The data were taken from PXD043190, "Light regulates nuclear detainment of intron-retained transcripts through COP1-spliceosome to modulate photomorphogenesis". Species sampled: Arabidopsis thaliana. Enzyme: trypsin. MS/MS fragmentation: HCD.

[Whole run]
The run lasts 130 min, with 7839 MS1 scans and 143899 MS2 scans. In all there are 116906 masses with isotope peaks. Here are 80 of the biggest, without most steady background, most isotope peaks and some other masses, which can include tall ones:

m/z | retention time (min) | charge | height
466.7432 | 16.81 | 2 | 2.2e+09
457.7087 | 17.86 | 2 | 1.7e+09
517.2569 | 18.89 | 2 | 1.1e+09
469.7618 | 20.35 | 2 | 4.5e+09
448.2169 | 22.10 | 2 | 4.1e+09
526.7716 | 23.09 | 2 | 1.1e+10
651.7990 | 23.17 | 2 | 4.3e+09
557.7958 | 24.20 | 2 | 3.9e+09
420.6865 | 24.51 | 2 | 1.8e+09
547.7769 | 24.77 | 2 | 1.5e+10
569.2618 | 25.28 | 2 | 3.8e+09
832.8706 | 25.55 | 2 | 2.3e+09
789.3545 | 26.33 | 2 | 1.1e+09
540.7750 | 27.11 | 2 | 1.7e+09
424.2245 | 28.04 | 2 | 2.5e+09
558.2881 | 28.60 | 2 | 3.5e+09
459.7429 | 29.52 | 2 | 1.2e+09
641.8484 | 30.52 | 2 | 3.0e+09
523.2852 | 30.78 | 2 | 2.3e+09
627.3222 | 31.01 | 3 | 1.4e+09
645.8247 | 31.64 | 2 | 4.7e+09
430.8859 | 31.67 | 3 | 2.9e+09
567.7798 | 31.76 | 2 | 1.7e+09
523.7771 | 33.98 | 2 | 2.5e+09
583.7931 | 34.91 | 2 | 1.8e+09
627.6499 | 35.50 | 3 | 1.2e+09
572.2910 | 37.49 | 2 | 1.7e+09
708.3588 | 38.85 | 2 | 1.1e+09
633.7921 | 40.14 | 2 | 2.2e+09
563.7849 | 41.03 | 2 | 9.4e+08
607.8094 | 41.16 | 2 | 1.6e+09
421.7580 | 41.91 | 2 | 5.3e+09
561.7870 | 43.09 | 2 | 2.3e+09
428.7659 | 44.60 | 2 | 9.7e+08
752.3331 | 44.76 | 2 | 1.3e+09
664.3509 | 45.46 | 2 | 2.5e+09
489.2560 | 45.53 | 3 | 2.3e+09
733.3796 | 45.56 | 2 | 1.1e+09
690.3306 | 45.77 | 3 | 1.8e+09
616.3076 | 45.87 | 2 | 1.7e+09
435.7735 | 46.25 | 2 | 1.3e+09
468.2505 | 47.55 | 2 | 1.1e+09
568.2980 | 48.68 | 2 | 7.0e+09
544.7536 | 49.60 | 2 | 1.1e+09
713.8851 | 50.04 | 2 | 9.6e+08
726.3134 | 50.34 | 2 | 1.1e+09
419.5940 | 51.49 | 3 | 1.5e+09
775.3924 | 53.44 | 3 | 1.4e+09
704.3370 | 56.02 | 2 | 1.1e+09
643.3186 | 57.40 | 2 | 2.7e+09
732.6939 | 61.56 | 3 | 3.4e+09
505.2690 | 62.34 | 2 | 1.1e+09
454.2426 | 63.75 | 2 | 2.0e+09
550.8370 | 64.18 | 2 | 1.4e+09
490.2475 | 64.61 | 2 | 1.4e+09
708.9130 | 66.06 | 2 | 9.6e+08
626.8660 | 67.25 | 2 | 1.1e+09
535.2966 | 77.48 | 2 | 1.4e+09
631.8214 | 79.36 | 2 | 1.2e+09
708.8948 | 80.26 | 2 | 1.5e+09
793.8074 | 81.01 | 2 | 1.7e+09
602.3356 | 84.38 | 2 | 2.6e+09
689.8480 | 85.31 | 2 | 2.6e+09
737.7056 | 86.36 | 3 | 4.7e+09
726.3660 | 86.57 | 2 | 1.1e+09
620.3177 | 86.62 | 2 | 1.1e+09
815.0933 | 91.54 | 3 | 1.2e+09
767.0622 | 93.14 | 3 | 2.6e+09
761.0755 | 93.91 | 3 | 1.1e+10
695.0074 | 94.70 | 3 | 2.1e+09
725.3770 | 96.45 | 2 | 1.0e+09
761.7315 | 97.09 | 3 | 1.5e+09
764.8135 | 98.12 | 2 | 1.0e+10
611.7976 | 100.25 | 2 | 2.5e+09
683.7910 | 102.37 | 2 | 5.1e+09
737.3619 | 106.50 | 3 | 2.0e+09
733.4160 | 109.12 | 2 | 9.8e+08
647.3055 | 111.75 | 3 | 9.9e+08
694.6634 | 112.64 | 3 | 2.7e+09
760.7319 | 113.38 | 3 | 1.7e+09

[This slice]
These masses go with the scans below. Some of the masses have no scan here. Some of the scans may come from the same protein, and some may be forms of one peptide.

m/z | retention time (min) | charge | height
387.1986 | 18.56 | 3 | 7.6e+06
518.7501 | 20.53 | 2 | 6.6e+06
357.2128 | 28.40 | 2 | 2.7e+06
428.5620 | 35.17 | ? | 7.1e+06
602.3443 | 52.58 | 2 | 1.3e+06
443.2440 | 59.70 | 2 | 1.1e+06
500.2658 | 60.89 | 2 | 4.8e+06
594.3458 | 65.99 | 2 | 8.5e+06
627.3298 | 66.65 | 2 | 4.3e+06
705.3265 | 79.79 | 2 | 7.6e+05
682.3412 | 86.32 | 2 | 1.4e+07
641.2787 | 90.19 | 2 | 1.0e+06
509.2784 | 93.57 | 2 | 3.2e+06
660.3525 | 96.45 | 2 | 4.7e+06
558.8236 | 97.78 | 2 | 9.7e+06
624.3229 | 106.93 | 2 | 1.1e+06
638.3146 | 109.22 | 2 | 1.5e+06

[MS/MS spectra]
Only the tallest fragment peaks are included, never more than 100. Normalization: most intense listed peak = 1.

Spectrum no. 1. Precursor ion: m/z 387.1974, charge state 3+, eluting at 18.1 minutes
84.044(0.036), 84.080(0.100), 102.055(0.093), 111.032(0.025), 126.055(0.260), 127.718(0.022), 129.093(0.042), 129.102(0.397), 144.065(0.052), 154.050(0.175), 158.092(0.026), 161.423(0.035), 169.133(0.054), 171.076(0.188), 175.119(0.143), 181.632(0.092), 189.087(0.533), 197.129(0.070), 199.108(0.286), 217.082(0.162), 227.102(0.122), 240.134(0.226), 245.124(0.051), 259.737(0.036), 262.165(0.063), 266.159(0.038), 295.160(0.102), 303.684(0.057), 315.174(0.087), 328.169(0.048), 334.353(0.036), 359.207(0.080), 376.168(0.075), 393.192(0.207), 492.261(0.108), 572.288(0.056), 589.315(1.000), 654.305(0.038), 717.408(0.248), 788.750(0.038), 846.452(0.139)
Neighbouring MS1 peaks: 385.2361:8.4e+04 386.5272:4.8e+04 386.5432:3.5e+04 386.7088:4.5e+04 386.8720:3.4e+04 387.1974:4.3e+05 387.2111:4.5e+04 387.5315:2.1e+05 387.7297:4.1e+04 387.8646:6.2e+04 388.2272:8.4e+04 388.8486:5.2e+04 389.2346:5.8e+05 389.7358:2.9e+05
Top hit: SEPEKPVMSR (confidence 99%)
Ion assignments: 589.315 -> y(5); 189.087 -> a(2); 199.108 -> int EP-CO; 717.408 -> y(6); 393.192 -> y(3); 217.082 -> b(2); 175.119 -> y(1); 846.452 -> y(7); 227.102 -> int EP; 492.261 -> y(4); 295.160 -> y(5)++; 84.080 -> imm. K-NH3; 102.055 -> imm. E; 315.174 -> y(8)+++; 359.207 -> y(6)++; 376.168 -> y(3)-NH3; 197.129 -> int PV; 572.288 -> y(5)-NH3; 169.133 -> int PV-CO; 245.124 -> y(2)-NH3; 328.169 -> int PVM; 84.044 -> imm. E-H2O; 158.092 -> y(1)-NH3

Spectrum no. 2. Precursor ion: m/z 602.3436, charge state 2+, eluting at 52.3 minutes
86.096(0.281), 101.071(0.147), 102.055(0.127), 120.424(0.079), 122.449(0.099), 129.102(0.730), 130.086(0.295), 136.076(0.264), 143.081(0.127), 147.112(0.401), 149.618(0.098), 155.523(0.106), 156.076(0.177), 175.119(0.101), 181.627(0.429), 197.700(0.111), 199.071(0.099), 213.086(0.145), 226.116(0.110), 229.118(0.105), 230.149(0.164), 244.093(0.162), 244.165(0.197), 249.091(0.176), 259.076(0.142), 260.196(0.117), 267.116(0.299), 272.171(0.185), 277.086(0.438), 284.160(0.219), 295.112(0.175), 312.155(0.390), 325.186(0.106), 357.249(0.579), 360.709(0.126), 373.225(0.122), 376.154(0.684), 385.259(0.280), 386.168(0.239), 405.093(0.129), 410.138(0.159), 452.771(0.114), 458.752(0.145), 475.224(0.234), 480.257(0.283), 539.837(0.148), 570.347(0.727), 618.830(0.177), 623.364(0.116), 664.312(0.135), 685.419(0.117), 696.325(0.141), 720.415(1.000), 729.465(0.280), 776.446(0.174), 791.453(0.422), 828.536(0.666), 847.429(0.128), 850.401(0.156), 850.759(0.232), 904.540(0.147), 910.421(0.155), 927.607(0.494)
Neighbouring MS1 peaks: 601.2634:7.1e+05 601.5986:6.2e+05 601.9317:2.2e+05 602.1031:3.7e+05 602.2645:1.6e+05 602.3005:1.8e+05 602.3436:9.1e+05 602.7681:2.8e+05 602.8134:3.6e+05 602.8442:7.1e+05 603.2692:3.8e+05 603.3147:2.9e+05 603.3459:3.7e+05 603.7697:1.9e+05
Top hit: M[Oxidation]EVVKPFPLK (confidence 99%)
Ion assignments: 129.102 -> y(1)-H2O; 570.347 -> p-CH4SO++; 376.154 -> b(3); 828.536 -> y(7); 357.249 -> y(3); 927.607 -> y(8); 277.086 -> b(2); 147.112 -> y(1); 312.155 -> b(3)-CH4SO; 130.086 -> y(1)-NH3; 86.096 -> imm. L/I; 729.465 -> y(6); 475.224 -> b(4); 249.091 -> a(2); 213.086 -> b(2)-CH4SO; 259.076 -> b(2)-H2O; 847.429 -> b(7); 102.055 -> imm. E; 373.225 -> int KPF; 260.196 -> y(2)

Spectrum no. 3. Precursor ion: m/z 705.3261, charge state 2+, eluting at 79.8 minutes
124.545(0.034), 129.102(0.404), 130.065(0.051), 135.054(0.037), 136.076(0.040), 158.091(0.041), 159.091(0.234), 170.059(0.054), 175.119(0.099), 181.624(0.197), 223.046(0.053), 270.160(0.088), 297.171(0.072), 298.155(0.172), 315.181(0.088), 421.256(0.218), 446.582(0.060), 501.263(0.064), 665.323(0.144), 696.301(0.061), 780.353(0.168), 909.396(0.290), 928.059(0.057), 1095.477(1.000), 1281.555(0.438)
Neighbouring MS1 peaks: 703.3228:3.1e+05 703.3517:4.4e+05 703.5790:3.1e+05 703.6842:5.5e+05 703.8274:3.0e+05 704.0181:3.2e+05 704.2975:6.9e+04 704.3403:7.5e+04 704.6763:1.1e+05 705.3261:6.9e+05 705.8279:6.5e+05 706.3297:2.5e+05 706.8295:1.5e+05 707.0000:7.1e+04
Top hit: KWWEDEDVFR (confidence 99%)
Ion assignments: 1095.477 -> y(8); 1281.555 -> y(9); 909.396 -> y(7); 159.091 -> imm. W; 421.256 -> y(3); 298.155 -> b(2)-NH3; 780.353 -> y(6); 665.323 -> y(5); 175.119 -> y(1); 315.181 -> b(2); 297.171 -> b(2)-H2O; 501.263 -> b(3); 158.091 -> y(1)-NH3

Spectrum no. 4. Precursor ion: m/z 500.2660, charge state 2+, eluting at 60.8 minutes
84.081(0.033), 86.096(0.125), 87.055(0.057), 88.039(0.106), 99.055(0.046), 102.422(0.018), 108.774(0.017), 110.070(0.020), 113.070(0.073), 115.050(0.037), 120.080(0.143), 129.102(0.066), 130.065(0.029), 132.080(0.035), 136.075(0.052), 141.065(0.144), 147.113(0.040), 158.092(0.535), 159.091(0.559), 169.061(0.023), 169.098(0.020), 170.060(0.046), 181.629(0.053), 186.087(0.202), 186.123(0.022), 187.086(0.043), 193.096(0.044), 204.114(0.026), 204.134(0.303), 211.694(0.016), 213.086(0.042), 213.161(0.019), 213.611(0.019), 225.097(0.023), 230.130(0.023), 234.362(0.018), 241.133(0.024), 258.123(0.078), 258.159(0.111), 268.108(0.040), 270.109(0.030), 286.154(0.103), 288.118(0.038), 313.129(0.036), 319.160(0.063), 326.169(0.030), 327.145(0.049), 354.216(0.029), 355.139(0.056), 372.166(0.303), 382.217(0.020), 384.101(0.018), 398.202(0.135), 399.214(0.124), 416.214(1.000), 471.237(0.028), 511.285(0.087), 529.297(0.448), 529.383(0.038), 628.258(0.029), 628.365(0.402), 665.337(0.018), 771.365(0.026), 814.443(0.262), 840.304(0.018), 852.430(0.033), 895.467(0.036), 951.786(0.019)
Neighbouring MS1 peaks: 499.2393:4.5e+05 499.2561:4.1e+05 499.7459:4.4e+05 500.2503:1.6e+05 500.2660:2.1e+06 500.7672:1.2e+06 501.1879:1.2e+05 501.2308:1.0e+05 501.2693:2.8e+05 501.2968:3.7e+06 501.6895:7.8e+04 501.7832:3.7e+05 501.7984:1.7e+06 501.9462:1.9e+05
Top hit: NAWVLPDGK (confidence 99%)
Ion assignments: 416.214 -> y(4); 159.091 -> imm. W; 158.092 -> a(2); 529.297 -> y(5); 628.365 -> y(6); 204.134 -> y(2); 372.166 -> b(3); 814.443 -> y(7); 186.087 -> b(2); 398.202 -> y(4)-H2O; 86.096 -> imm. L/I; 399.214 -> y(7)-NH3++; 258.159 -> int WV-CO; 88.039 -> imm. D; 286.154 -> int WV; 511.285 -> y(5)-H2O; 258.123 -> int AW; 129.102 -> y(1)-H2O; 319.160 -> y(3); 87.055 -> a(1); 355.139 -> b(3)-NH3; 213.086 -> int PD; 147.113 -> y(1); 84.081 -> imm. K-NH3; 270.109 -> int PDG; 326.169 -> int LPD; 471.237 -> b(4); 169.061 -> b(2)-NH3; 230.130 -> int AW-CO; 186.123 -> y(2)-H2O; 213.161 -> int VL

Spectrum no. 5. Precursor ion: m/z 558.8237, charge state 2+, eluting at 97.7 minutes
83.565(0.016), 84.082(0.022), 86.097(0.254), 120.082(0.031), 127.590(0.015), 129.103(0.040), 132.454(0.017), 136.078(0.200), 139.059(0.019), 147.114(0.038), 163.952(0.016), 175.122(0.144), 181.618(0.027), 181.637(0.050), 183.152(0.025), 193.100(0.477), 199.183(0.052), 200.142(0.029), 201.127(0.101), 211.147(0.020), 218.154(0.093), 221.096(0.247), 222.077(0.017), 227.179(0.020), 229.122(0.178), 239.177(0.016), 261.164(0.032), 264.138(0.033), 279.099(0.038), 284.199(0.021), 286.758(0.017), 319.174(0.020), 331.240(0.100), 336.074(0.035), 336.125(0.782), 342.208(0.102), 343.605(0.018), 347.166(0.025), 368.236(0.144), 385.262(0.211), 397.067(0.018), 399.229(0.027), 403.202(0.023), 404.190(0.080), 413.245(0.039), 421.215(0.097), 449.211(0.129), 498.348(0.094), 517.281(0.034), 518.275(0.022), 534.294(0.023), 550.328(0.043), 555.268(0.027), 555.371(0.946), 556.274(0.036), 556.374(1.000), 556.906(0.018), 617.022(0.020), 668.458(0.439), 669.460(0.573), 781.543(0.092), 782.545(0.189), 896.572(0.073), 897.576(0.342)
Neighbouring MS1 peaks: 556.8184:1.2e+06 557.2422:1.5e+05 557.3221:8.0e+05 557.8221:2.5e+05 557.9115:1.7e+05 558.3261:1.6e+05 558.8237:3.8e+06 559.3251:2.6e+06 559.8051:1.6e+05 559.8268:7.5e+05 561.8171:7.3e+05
Top hit: GYDLIGLPLR (confidence 99%)
Ion assignments: 555.371 -> y(5); 336.125 -> b(3); 193.100 -> a(2); 668.458 -> y(6); 86.097 -> imm. L/I; 221.096 -> b(2); 385.262 -> y(3); 136.078 -> imm. Y; 229.122 -> int DL; 175.122 -> y(1); 368.236 -> y(3)-NH3; 449.211 -> b(4); 342.208 -> int DLI; 201.127 -> int DL-CO; 421.215 -> a(4); 498.348 -> y(4); 781.543 -> y(7); 896.572 -> y(8); 199.183 -> int LI-CO; 399.229 -> int DLIG; 183.152 -> int LP-CO; 211.147 -> int LP; 227.179 -> int LI

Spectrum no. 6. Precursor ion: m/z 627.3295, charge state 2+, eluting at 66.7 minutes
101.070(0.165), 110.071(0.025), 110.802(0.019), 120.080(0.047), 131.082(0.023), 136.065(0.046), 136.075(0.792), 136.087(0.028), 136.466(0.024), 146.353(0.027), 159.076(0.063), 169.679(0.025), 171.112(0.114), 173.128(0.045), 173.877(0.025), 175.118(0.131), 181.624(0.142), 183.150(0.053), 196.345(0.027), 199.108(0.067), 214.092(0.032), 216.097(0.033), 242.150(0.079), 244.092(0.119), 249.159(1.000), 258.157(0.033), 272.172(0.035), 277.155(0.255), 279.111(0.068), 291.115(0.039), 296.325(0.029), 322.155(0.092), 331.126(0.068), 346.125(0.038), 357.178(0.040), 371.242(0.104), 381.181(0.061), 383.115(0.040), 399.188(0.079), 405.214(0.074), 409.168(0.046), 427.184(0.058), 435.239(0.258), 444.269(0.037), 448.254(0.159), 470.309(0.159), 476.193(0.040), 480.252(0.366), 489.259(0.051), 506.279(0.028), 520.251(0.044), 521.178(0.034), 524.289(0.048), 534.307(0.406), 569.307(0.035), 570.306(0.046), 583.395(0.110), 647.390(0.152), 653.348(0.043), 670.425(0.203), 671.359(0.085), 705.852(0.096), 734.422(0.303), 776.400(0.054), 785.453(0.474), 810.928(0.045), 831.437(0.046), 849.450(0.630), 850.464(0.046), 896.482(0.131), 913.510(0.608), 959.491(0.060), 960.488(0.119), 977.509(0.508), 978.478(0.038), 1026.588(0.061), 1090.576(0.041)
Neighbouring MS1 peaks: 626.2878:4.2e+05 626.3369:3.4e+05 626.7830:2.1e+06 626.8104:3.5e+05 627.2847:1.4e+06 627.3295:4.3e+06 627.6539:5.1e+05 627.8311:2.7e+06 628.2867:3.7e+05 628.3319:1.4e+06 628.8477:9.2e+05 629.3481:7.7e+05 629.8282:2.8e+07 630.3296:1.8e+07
Top hit: YLQDSIVLM[Oxidation]R (confidence 99%)
Ion assignments: 249.159 -> a(2); 136.075 -> imm. Y; 849.450 -> y(7); 913.510 -> y(8)-CH4SO; 977.509 -> y(8); 785.453 -> y(7)-CH4SO; 534.307 -> y(4); 480.252 -> y(8)-H2O++; 734.422 -> y(6); 435.239 -> y(3); 277.155 -> b(2); 670.425 -> y(6)-CH4SO; 101.070 -> imm. Q; 470.309 -> y(4)-CH4SO; 647.390 -> y(5); 175.118 -> y(1); 244.092 -> int QD; 960.488 -> y(8)-NH3; 583.395 -> y(5)-CH4SO; 371.242 -> y(3)-CH4SO; 322.155 -> y(2); 242.150 -> int LQ; 405.214 -> b(3); 331.126 -> int QDS; 1026.588 -> y(9)-CH4SO; 959.491 -> y(8)-H2O; 489.259 -> y(8)++; 831.437 -> y(7)-H2O; 357.178 -> int LQD; 216.097 -> int QD-CO; 258.157 -> y(2)-CH4SO

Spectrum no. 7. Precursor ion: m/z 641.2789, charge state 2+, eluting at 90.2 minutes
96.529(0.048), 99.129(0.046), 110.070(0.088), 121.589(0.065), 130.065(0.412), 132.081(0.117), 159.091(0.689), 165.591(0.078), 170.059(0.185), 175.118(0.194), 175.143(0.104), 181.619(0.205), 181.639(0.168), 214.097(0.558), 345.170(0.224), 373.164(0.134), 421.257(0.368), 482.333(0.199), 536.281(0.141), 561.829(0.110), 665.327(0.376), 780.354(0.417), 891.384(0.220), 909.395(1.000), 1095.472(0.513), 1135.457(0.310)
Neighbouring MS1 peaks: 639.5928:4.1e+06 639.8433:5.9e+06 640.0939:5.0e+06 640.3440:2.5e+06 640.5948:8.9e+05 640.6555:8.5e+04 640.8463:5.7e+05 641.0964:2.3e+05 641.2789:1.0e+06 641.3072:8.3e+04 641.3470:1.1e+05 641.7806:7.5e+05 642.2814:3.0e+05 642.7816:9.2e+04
Against scan 3, the neutral mass is about 128.09 Da lighter. The peaks in common include that scan's y(1), y(3), y(5), y(6), y(7) and y(8). Moved by the same mass: that scan's b(3) to 373.164 (b(2) here).
Top hit: WWEDEDVFR (confidence 99%)
Ion assignments: 909.395 -> y(7); 159.091 -> imm. W; 1095.472 -> y(8); 780.354 -> y(6); 665.327 -> y(5); 421.257 -> y(3); 345.170 -> a(2); 891.384 -> y(7)-H2O; 175.118 -> y(1); 536.281 -> y(4); 373.164 -> b(2)

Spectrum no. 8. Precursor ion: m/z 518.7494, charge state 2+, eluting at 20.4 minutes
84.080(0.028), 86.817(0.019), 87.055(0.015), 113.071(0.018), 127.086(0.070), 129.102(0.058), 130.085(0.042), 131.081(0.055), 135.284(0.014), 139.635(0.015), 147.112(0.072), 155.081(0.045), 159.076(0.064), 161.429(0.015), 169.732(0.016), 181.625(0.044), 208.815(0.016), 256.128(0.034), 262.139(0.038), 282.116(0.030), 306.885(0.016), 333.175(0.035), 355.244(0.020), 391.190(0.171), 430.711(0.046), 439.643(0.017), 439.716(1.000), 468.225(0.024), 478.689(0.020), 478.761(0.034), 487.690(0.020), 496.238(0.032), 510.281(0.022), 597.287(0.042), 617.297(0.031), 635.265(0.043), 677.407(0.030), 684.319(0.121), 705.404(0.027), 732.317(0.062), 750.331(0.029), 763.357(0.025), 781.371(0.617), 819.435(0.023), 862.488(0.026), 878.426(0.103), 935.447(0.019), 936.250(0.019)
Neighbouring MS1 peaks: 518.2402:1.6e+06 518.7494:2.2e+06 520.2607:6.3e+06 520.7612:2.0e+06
Top hit: TGPPSTYADK (confidence 99%)
Ion assignments: 439.716 -> y(8)++; 781.371 -> y(7); 391.190 -> y(7)++; 684.319 -> y(6); 878.426 -> y(8); 147.112 -> y(1); 127.086 -> int GP-CO; 159.076 -> b(2); 129.102 -> y(1)-H2O; 131.081 -> a(2); 430.711 -> y(8)-H2O++; 155.081 -> int GP; 635.265 -> int PSTYAD; 597.287 -> y(5); 130.085 -> y(1)-NH3; 262.139 -> y(2); 333.175 -> y(3); 256.128 -> b(3); 496.238 -> y(4); 84.080 -> imm. K-NH3; 763.357 -> y(7)-H2O; 468.225 -> y(9)++; 935.447 -> y(9)

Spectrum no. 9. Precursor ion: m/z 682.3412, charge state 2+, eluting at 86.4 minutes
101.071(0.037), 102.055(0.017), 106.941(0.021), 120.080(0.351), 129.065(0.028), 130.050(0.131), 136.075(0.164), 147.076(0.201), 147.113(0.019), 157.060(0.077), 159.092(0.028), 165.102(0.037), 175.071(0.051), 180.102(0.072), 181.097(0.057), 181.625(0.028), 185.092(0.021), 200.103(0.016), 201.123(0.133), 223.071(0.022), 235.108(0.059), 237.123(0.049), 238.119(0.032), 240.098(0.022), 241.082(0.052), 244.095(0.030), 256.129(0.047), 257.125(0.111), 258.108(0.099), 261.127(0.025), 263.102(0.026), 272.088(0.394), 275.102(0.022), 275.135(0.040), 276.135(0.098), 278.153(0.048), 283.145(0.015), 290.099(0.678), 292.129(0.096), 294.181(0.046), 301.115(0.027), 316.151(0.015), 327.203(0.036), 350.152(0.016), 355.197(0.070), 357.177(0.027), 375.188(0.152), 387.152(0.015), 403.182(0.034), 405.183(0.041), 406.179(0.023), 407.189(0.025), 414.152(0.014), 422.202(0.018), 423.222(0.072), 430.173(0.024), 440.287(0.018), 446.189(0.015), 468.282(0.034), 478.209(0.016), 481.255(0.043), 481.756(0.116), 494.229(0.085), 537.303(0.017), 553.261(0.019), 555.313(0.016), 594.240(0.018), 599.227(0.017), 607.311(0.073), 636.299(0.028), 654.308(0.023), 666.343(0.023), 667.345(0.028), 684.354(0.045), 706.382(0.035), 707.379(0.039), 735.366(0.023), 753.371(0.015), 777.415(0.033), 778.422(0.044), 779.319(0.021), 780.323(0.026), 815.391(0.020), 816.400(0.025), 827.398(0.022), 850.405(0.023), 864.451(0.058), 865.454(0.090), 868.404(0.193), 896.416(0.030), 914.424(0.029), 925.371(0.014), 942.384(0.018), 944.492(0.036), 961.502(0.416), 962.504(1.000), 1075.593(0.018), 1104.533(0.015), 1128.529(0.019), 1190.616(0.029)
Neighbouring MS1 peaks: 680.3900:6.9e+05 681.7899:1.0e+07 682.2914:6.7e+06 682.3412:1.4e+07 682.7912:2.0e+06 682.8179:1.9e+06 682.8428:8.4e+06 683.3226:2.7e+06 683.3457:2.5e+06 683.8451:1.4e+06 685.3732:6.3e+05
Top hit: SSDIPSAVLSEMK (confidence 99%)
Ion assignments: 290.099 -> b(3); 961.502 -> y(9); 272.088 -> b(3)-H2O; 147.076 -> a(2); 375.188 -> a(4); 494.229 -> y(4); 157.060 -> b(2)-H2O; 607.311 -> y(5); 355.197 -> int PSAV; 864.451 -> y(8); 175.071 -> b(2); 278.153 -> y(2); 256.129 -> int PSA; 481.255 -> y(9)++; 706.382 -> y(6); 468.282 -> int PSAVL; 403.182 -> b(4); 777.415 -> y(7); 238.119 -> int PSA-H2O; 261.127 -> y(2)-NH3; 147.113 -> y(1); 102.055 -> imm. E; 555.313 -> int PSAVLS; 316.151 -> int SDI

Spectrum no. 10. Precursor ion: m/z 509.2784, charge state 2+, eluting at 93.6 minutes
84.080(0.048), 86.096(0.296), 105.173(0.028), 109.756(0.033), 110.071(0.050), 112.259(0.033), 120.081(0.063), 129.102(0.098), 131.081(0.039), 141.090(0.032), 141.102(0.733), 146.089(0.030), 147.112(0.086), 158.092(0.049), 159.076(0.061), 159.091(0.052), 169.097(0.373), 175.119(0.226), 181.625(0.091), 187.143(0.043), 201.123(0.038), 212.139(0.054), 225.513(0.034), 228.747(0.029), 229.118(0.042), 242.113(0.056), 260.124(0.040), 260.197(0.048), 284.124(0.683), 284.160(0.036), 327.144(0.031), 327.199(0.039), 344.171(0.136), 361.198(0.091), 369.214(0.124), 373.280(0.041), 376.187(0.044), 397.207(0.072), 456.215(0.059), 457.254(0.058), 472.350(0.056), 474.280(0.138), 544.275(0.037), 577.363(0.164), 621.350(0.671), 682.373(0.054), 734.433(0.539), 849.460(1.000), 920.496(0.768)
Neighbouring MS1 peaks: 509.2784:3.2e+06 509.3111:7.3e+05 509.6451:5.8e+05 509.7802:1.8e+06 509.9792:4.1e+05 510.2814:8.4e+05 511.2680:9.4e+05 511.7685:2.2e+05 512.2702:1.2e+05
Top hit: no confident match

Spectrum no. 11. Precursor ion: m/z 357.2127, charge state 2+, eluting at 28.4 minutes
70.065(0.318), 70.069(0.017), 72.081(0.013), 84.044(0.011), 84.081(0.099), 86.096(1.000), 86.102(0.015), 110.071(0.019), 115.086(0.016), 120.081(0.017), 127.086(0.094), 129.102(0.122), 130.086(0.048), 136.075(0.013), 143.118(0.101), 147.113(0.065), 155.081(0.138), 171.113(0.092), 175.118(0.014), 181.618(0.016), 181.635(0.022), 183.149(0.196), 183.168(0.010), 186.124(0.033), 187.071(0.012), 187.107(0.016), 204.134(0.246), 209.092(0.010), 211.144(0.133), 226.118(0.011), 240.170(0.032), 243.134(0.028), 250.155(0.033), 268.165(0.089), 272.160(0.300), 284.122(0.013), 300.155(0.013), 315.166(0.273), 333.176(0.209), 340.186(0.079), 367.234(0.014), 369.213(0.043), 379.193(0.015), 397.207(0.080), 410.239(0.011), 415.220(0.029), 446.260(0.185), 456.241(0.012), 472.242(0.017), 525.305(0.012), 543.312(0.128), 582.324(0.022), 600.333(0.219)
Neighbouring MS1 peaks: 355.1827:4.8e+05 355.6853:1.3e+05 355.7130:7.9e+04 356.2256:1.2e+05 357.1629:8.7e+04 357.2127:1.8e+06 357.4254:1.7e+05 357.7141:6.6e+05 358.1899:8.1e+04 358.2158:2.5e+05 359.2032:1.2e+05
Top hit: LGPLEGK (confidence 90%)
Ion assignments: 86.096 -> imm. L/I; 70.065 -> imm. P; 272.160 -> y(5)++; 315.166 -> y(3)-H2O; 204.134 -> y(2); 600.333 -> y(6); 333.176 -> y(3); 183.149 -> int PL-CO; 446.260 -> y(4); 155.081 -> int GP; 211.144 -> int PL; 543.312 -> y(5); 129.102 -> y(1)-H2O; 143.118 -> a(2); 84.081 -> imm. K-NH3; 127.086 -> int GP-CO; 171.113 -> b(2); 268.165 -> b(3); 397.207 -> int GPLE; 340.186 -> int PLE; 147.113 -> y(1); 130.086 -> y(1)-NH3; 186.124 -> y(2)-H2O; 250.155 -> b(3)-H2O; 240.170 -> a(3); 243.134 -> int LE; 582.324 -> y(6)-H2O; 187.107 -> y(2)-NH3; 300.155 -> int LEG; 525.305 -> y(5)-H2O; 187.071 -> int EG; 84.044 -> imm. E-H2O

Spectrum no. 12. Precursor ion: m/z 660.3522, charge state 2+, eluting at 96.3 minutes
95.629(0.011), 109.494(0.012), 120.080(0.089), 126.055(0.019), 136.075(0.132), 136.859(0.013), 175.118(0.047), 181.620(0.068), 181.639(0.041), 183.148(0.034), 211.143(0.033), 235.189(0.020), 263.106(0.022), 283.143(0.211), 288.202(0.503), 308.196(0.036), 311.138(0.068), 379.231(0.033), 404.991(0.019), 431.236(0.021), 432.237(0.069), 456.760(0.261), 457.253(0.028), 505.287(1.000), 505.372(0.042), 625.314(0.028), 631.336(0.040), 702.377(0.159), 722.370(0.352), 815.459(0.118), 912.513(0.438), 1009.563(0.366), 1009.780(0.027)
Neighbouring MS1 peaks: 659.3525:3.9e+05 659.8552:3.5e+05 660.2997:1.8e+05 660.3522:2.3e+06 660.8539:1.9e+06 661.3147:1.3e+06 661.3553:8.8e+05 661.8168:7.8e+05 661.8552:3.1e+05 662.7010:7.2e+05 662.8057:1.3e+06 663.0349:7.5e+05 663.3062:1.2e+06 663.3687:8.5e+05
Top hit: YFPPLAVEDLR (confidence 99%)
Ion assignments: 505.287 -> y(9)++; 288.202 -> y(2); 912.513 -> y(8); 1009.563 -> y(9); 456.760 -> y(8)++; 283.143 -> a(2); 702.377 -> y(6); 136.075 -> imm. Y; 815.459 -> y(7); 120.080 -> imm. F; 311.138 -> b(2); 175.118 -> y(1); 631.336 -> y(5); 308.196 -> int PPL; 183.148 -> int PL-CO; 379.231 -> int PPLA; 211.143 -> int PL; 625.314 -> int PLAVED

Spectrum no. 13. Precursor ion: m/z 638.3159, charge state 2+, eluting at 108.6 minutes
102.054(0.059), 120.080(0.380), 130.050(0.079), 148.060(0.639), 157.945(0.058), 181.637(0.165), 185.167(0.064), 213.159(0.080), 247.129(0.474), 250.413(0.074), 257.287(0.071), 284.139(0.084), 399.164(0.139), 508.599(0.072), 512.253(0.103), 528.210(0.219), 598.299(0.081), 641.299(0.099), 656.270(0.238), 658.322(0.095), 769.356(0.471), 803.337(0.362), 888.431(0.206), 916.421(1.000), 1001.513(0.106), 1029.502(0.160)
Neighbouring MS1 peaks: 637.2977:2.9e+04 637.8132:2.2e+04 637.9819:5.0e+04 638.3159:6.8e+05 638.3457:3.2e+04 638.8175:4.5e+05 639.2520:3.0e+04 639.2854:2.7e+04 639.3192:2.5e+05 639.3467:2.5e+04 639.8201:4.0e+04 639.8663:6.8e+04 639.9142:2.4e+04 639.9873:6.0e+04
Top hit: IPWDEQFLVE (confidence 99%)
Ion assignments: 916.421 -> b(7); 148.060 -> y(1); 247.129 -> y(2); 769.356 -> b(6); 120.080 -> imm. F; 803.337 -> int PWDEQF; 656.270 -> int PWDEQ; 528.210 -> int PWDE; 888.431 -> a(7); 1029.502 -> b(8); 399.164 -> int PWD; 1001.513 -> a(8); 512.253 -> b(4); 641.299 -> b(5); 284.139 -> int PW; 213.159 -> int LV; 130.050 -> y(1)-H2O; 185.167 -> int LV-CO; 102.054 -> imm. E

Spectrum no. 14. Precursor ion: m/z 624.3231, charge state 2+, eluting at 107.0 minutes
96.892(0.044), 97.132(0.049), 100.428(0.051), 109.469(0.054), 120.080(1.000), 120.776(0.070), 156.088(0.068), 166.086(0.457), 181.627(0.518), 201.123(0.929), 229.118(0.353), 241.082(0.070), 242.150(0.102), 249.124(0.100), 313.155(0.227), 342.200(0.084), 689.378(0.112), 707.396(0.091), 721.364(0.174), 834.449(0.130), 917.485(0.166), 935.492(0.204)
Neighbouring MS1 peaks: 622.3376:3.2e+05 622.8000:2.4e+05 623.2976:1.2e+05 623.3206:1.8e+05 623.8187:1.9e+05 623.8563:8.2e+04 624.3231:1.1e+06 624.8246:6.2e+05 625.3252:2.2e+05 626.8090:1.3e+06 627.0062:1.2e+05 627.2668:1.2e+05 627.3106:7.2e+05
Top hit: DLIQNHLTFF (confidence 99%)
Ion assignments: 120.080 -> imm. F; 201.123 -> a(2); 166.086 -> y(1); 229.118 -> b(2); 313.155 -> y(2); 935.492 -> b(8); 721.364 -> b(6); 917.485 -> b(8)-H2O; 834.449 -> b(7); 242.150 -> int IQ; 249.124 -> int TF; 342.200 -> b(3)

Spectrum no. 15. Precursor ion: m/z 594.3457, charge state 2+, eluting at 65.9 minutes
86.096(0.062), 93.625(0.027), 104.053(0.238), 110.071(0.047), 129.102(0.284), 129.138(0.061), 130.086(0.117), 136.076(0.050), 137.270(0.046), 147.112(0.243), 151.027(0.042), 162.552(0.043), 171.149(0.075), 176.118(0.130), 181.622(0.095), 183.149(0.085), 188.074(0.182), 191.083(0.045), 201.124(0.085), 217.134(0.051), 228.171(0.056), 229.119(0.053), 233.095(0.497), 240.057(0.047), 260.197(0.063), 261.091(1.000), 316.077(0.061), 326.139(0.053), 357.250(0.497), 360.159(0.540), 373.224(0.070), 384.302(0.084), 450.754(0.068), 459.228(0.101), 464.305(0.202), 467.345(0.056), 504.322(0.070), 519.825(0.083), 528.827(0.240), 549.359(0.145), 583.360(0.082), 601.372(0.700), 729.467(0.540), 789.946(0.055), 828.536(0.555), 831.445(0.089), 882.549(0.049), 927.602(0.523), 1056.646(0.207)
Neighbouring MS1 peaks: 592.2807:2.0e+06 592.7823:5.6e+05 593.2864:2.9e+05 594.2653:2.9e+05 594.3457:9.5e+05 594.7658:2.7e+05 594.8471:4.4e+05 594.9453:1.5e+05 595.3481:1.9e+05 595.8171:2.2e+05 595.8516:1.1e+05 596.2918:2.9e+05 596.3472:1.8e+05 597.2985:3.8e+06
Relative to scan 2, this peptide measures about 16.00 Da lighter. Recurring here: scan 2's y(1), y(2), y(3), y(6), y(7) and y(8). Moved by the same mass: scan 2's b(2) to 261.091, b(3) to 360.159, b(4) to 459.228, b(7) to 831.445.
Top hit: MEVVKPFPLK (confidence 99%)
Ion assignments: 261.091 -> b(2); 601.372 -> y(5); 828.536 -> y(7); 360.159 -> b(3); 729.467 -> y(6); 927.602 -> y(8); 357.250 -> y(3); 233.095 -> a(2); 129.102 -> y(1)-H2O; 147.112 -> y(1); 528.827 -> y(9)++; 104.053 -> imm. M; 1056.646 -> y(9); 464.305 -> y(8)++; 130.086 -> y(1)-NH3; 459.228 -> b(4); 831.445 -> b(7); 201.124 -> int EV-CO; 519.825 -> y(9)-H2O++; 504.322 -> y(4); 373.224 -> int KPF; 260.197 -> y(2); 86.096 -> imm. L/I; 228.171 -> int VK; 229.119 -> int EV

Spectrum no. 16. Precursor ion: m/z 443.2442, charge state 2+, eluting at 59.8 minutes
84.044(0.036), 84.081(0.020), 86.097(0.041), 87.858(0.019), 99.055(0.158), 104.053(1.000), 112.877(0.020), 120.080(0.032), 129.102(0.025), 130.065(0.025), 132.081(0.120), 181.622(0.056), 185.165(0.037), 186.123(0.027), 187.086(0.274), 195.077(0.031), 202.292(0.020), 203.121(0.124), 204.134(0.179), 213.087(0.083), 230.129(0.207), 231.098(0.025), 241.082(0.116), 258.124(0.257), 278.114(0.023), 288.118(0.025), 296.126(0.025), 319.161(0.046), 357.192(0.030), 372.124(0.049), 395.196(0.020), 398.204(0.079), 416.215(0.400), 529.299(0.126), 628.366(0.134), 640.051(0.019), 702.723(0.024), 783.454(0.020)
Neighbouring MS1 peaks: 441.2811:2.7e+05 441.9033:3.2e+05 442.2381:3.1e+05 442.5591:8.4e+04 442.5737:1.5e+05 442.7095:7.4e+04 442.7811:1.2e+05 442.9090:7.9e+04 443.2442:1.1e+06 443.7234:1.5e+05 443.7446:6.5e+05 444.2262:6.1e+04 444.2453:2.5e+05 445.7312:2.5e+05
Against scan 4, this peptide measures about 114.04 Da lighter. Shared peaks include scan 4's y(2), y(3), y(4), y(5) and y(6). Shifted by that mass: that scan's b(3) to 258.124 (b(2) here), b(4) to 357.192 (b(3) here).
Top hit: AWVLPDGK (confidence 99%)
Ion assignments: 416.215 -> y(4); 258.124 -> b(2); 230.129 -> a(2); 204.134 -> y(2); 628.366 -> y(6); 529.299 -> y(5); 398.204 -> y(4)-H2O; 319.161 -> y(3); 86.097 -> imm. L/I; 357.192 -> b(3); 186.123 -> y(2)-H2O; 129.102 -> y(1)-H2O; 84.081 -> imm. K-NH3

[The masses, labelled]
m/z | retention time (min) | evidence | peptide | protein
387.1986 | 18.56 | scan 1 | SEPEKPVMSR | At1g09620
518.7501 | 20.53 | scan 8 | TGPPSTYADK | At1g09620
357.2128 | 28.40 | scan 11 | LGPLEGK | At1g09620
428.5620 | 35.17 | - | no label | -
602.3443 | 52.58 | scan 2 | M[Oxidation]EVVKPFPLK | At1g09620
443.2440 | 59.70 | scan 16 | AWVLPDGK | At1g09620
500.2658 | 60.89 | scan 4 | NAWVLPDGK | At1g09620
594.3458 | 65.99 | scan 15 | MEVVKPFPLK | At1g09620
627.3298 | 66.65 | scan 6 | YLQDSIVLM[Oxidation]R | At1g09620
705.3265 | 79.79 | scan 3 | KWWEDEDVFR | At1g09620
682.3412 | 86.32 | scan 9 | SSDIPSAVLSEMK | At1g09620
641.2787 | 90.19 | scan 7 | WWEDEDVFR | At1g09620
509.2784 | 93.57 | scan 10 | no label | -
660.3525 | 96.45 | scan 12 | YFPPLAVEDLR | At1g09620
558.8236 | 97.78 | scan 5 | GYDLIGLPLR | At1g09620
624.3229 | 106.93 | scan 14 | DLIQNHLTFF | At1g09620
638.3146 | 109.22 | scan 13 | IPWDEQFLVE | At1g09620

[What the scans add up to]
- Scans 1, 2, 3, 4, 5, 6, 7, 8, 9, 11, 12, 13, 14, 15 and 16: 14 peptides of Leucine--tRNA ligase, cytoplasmic (At1g09620, F4I116). These scans cover residues 23-32, 187-197, 273-289, 308-316, 358-367, 511-520, 586-595, 648-660, 677-686, 785-794 and 902-911 of its 1091 residues.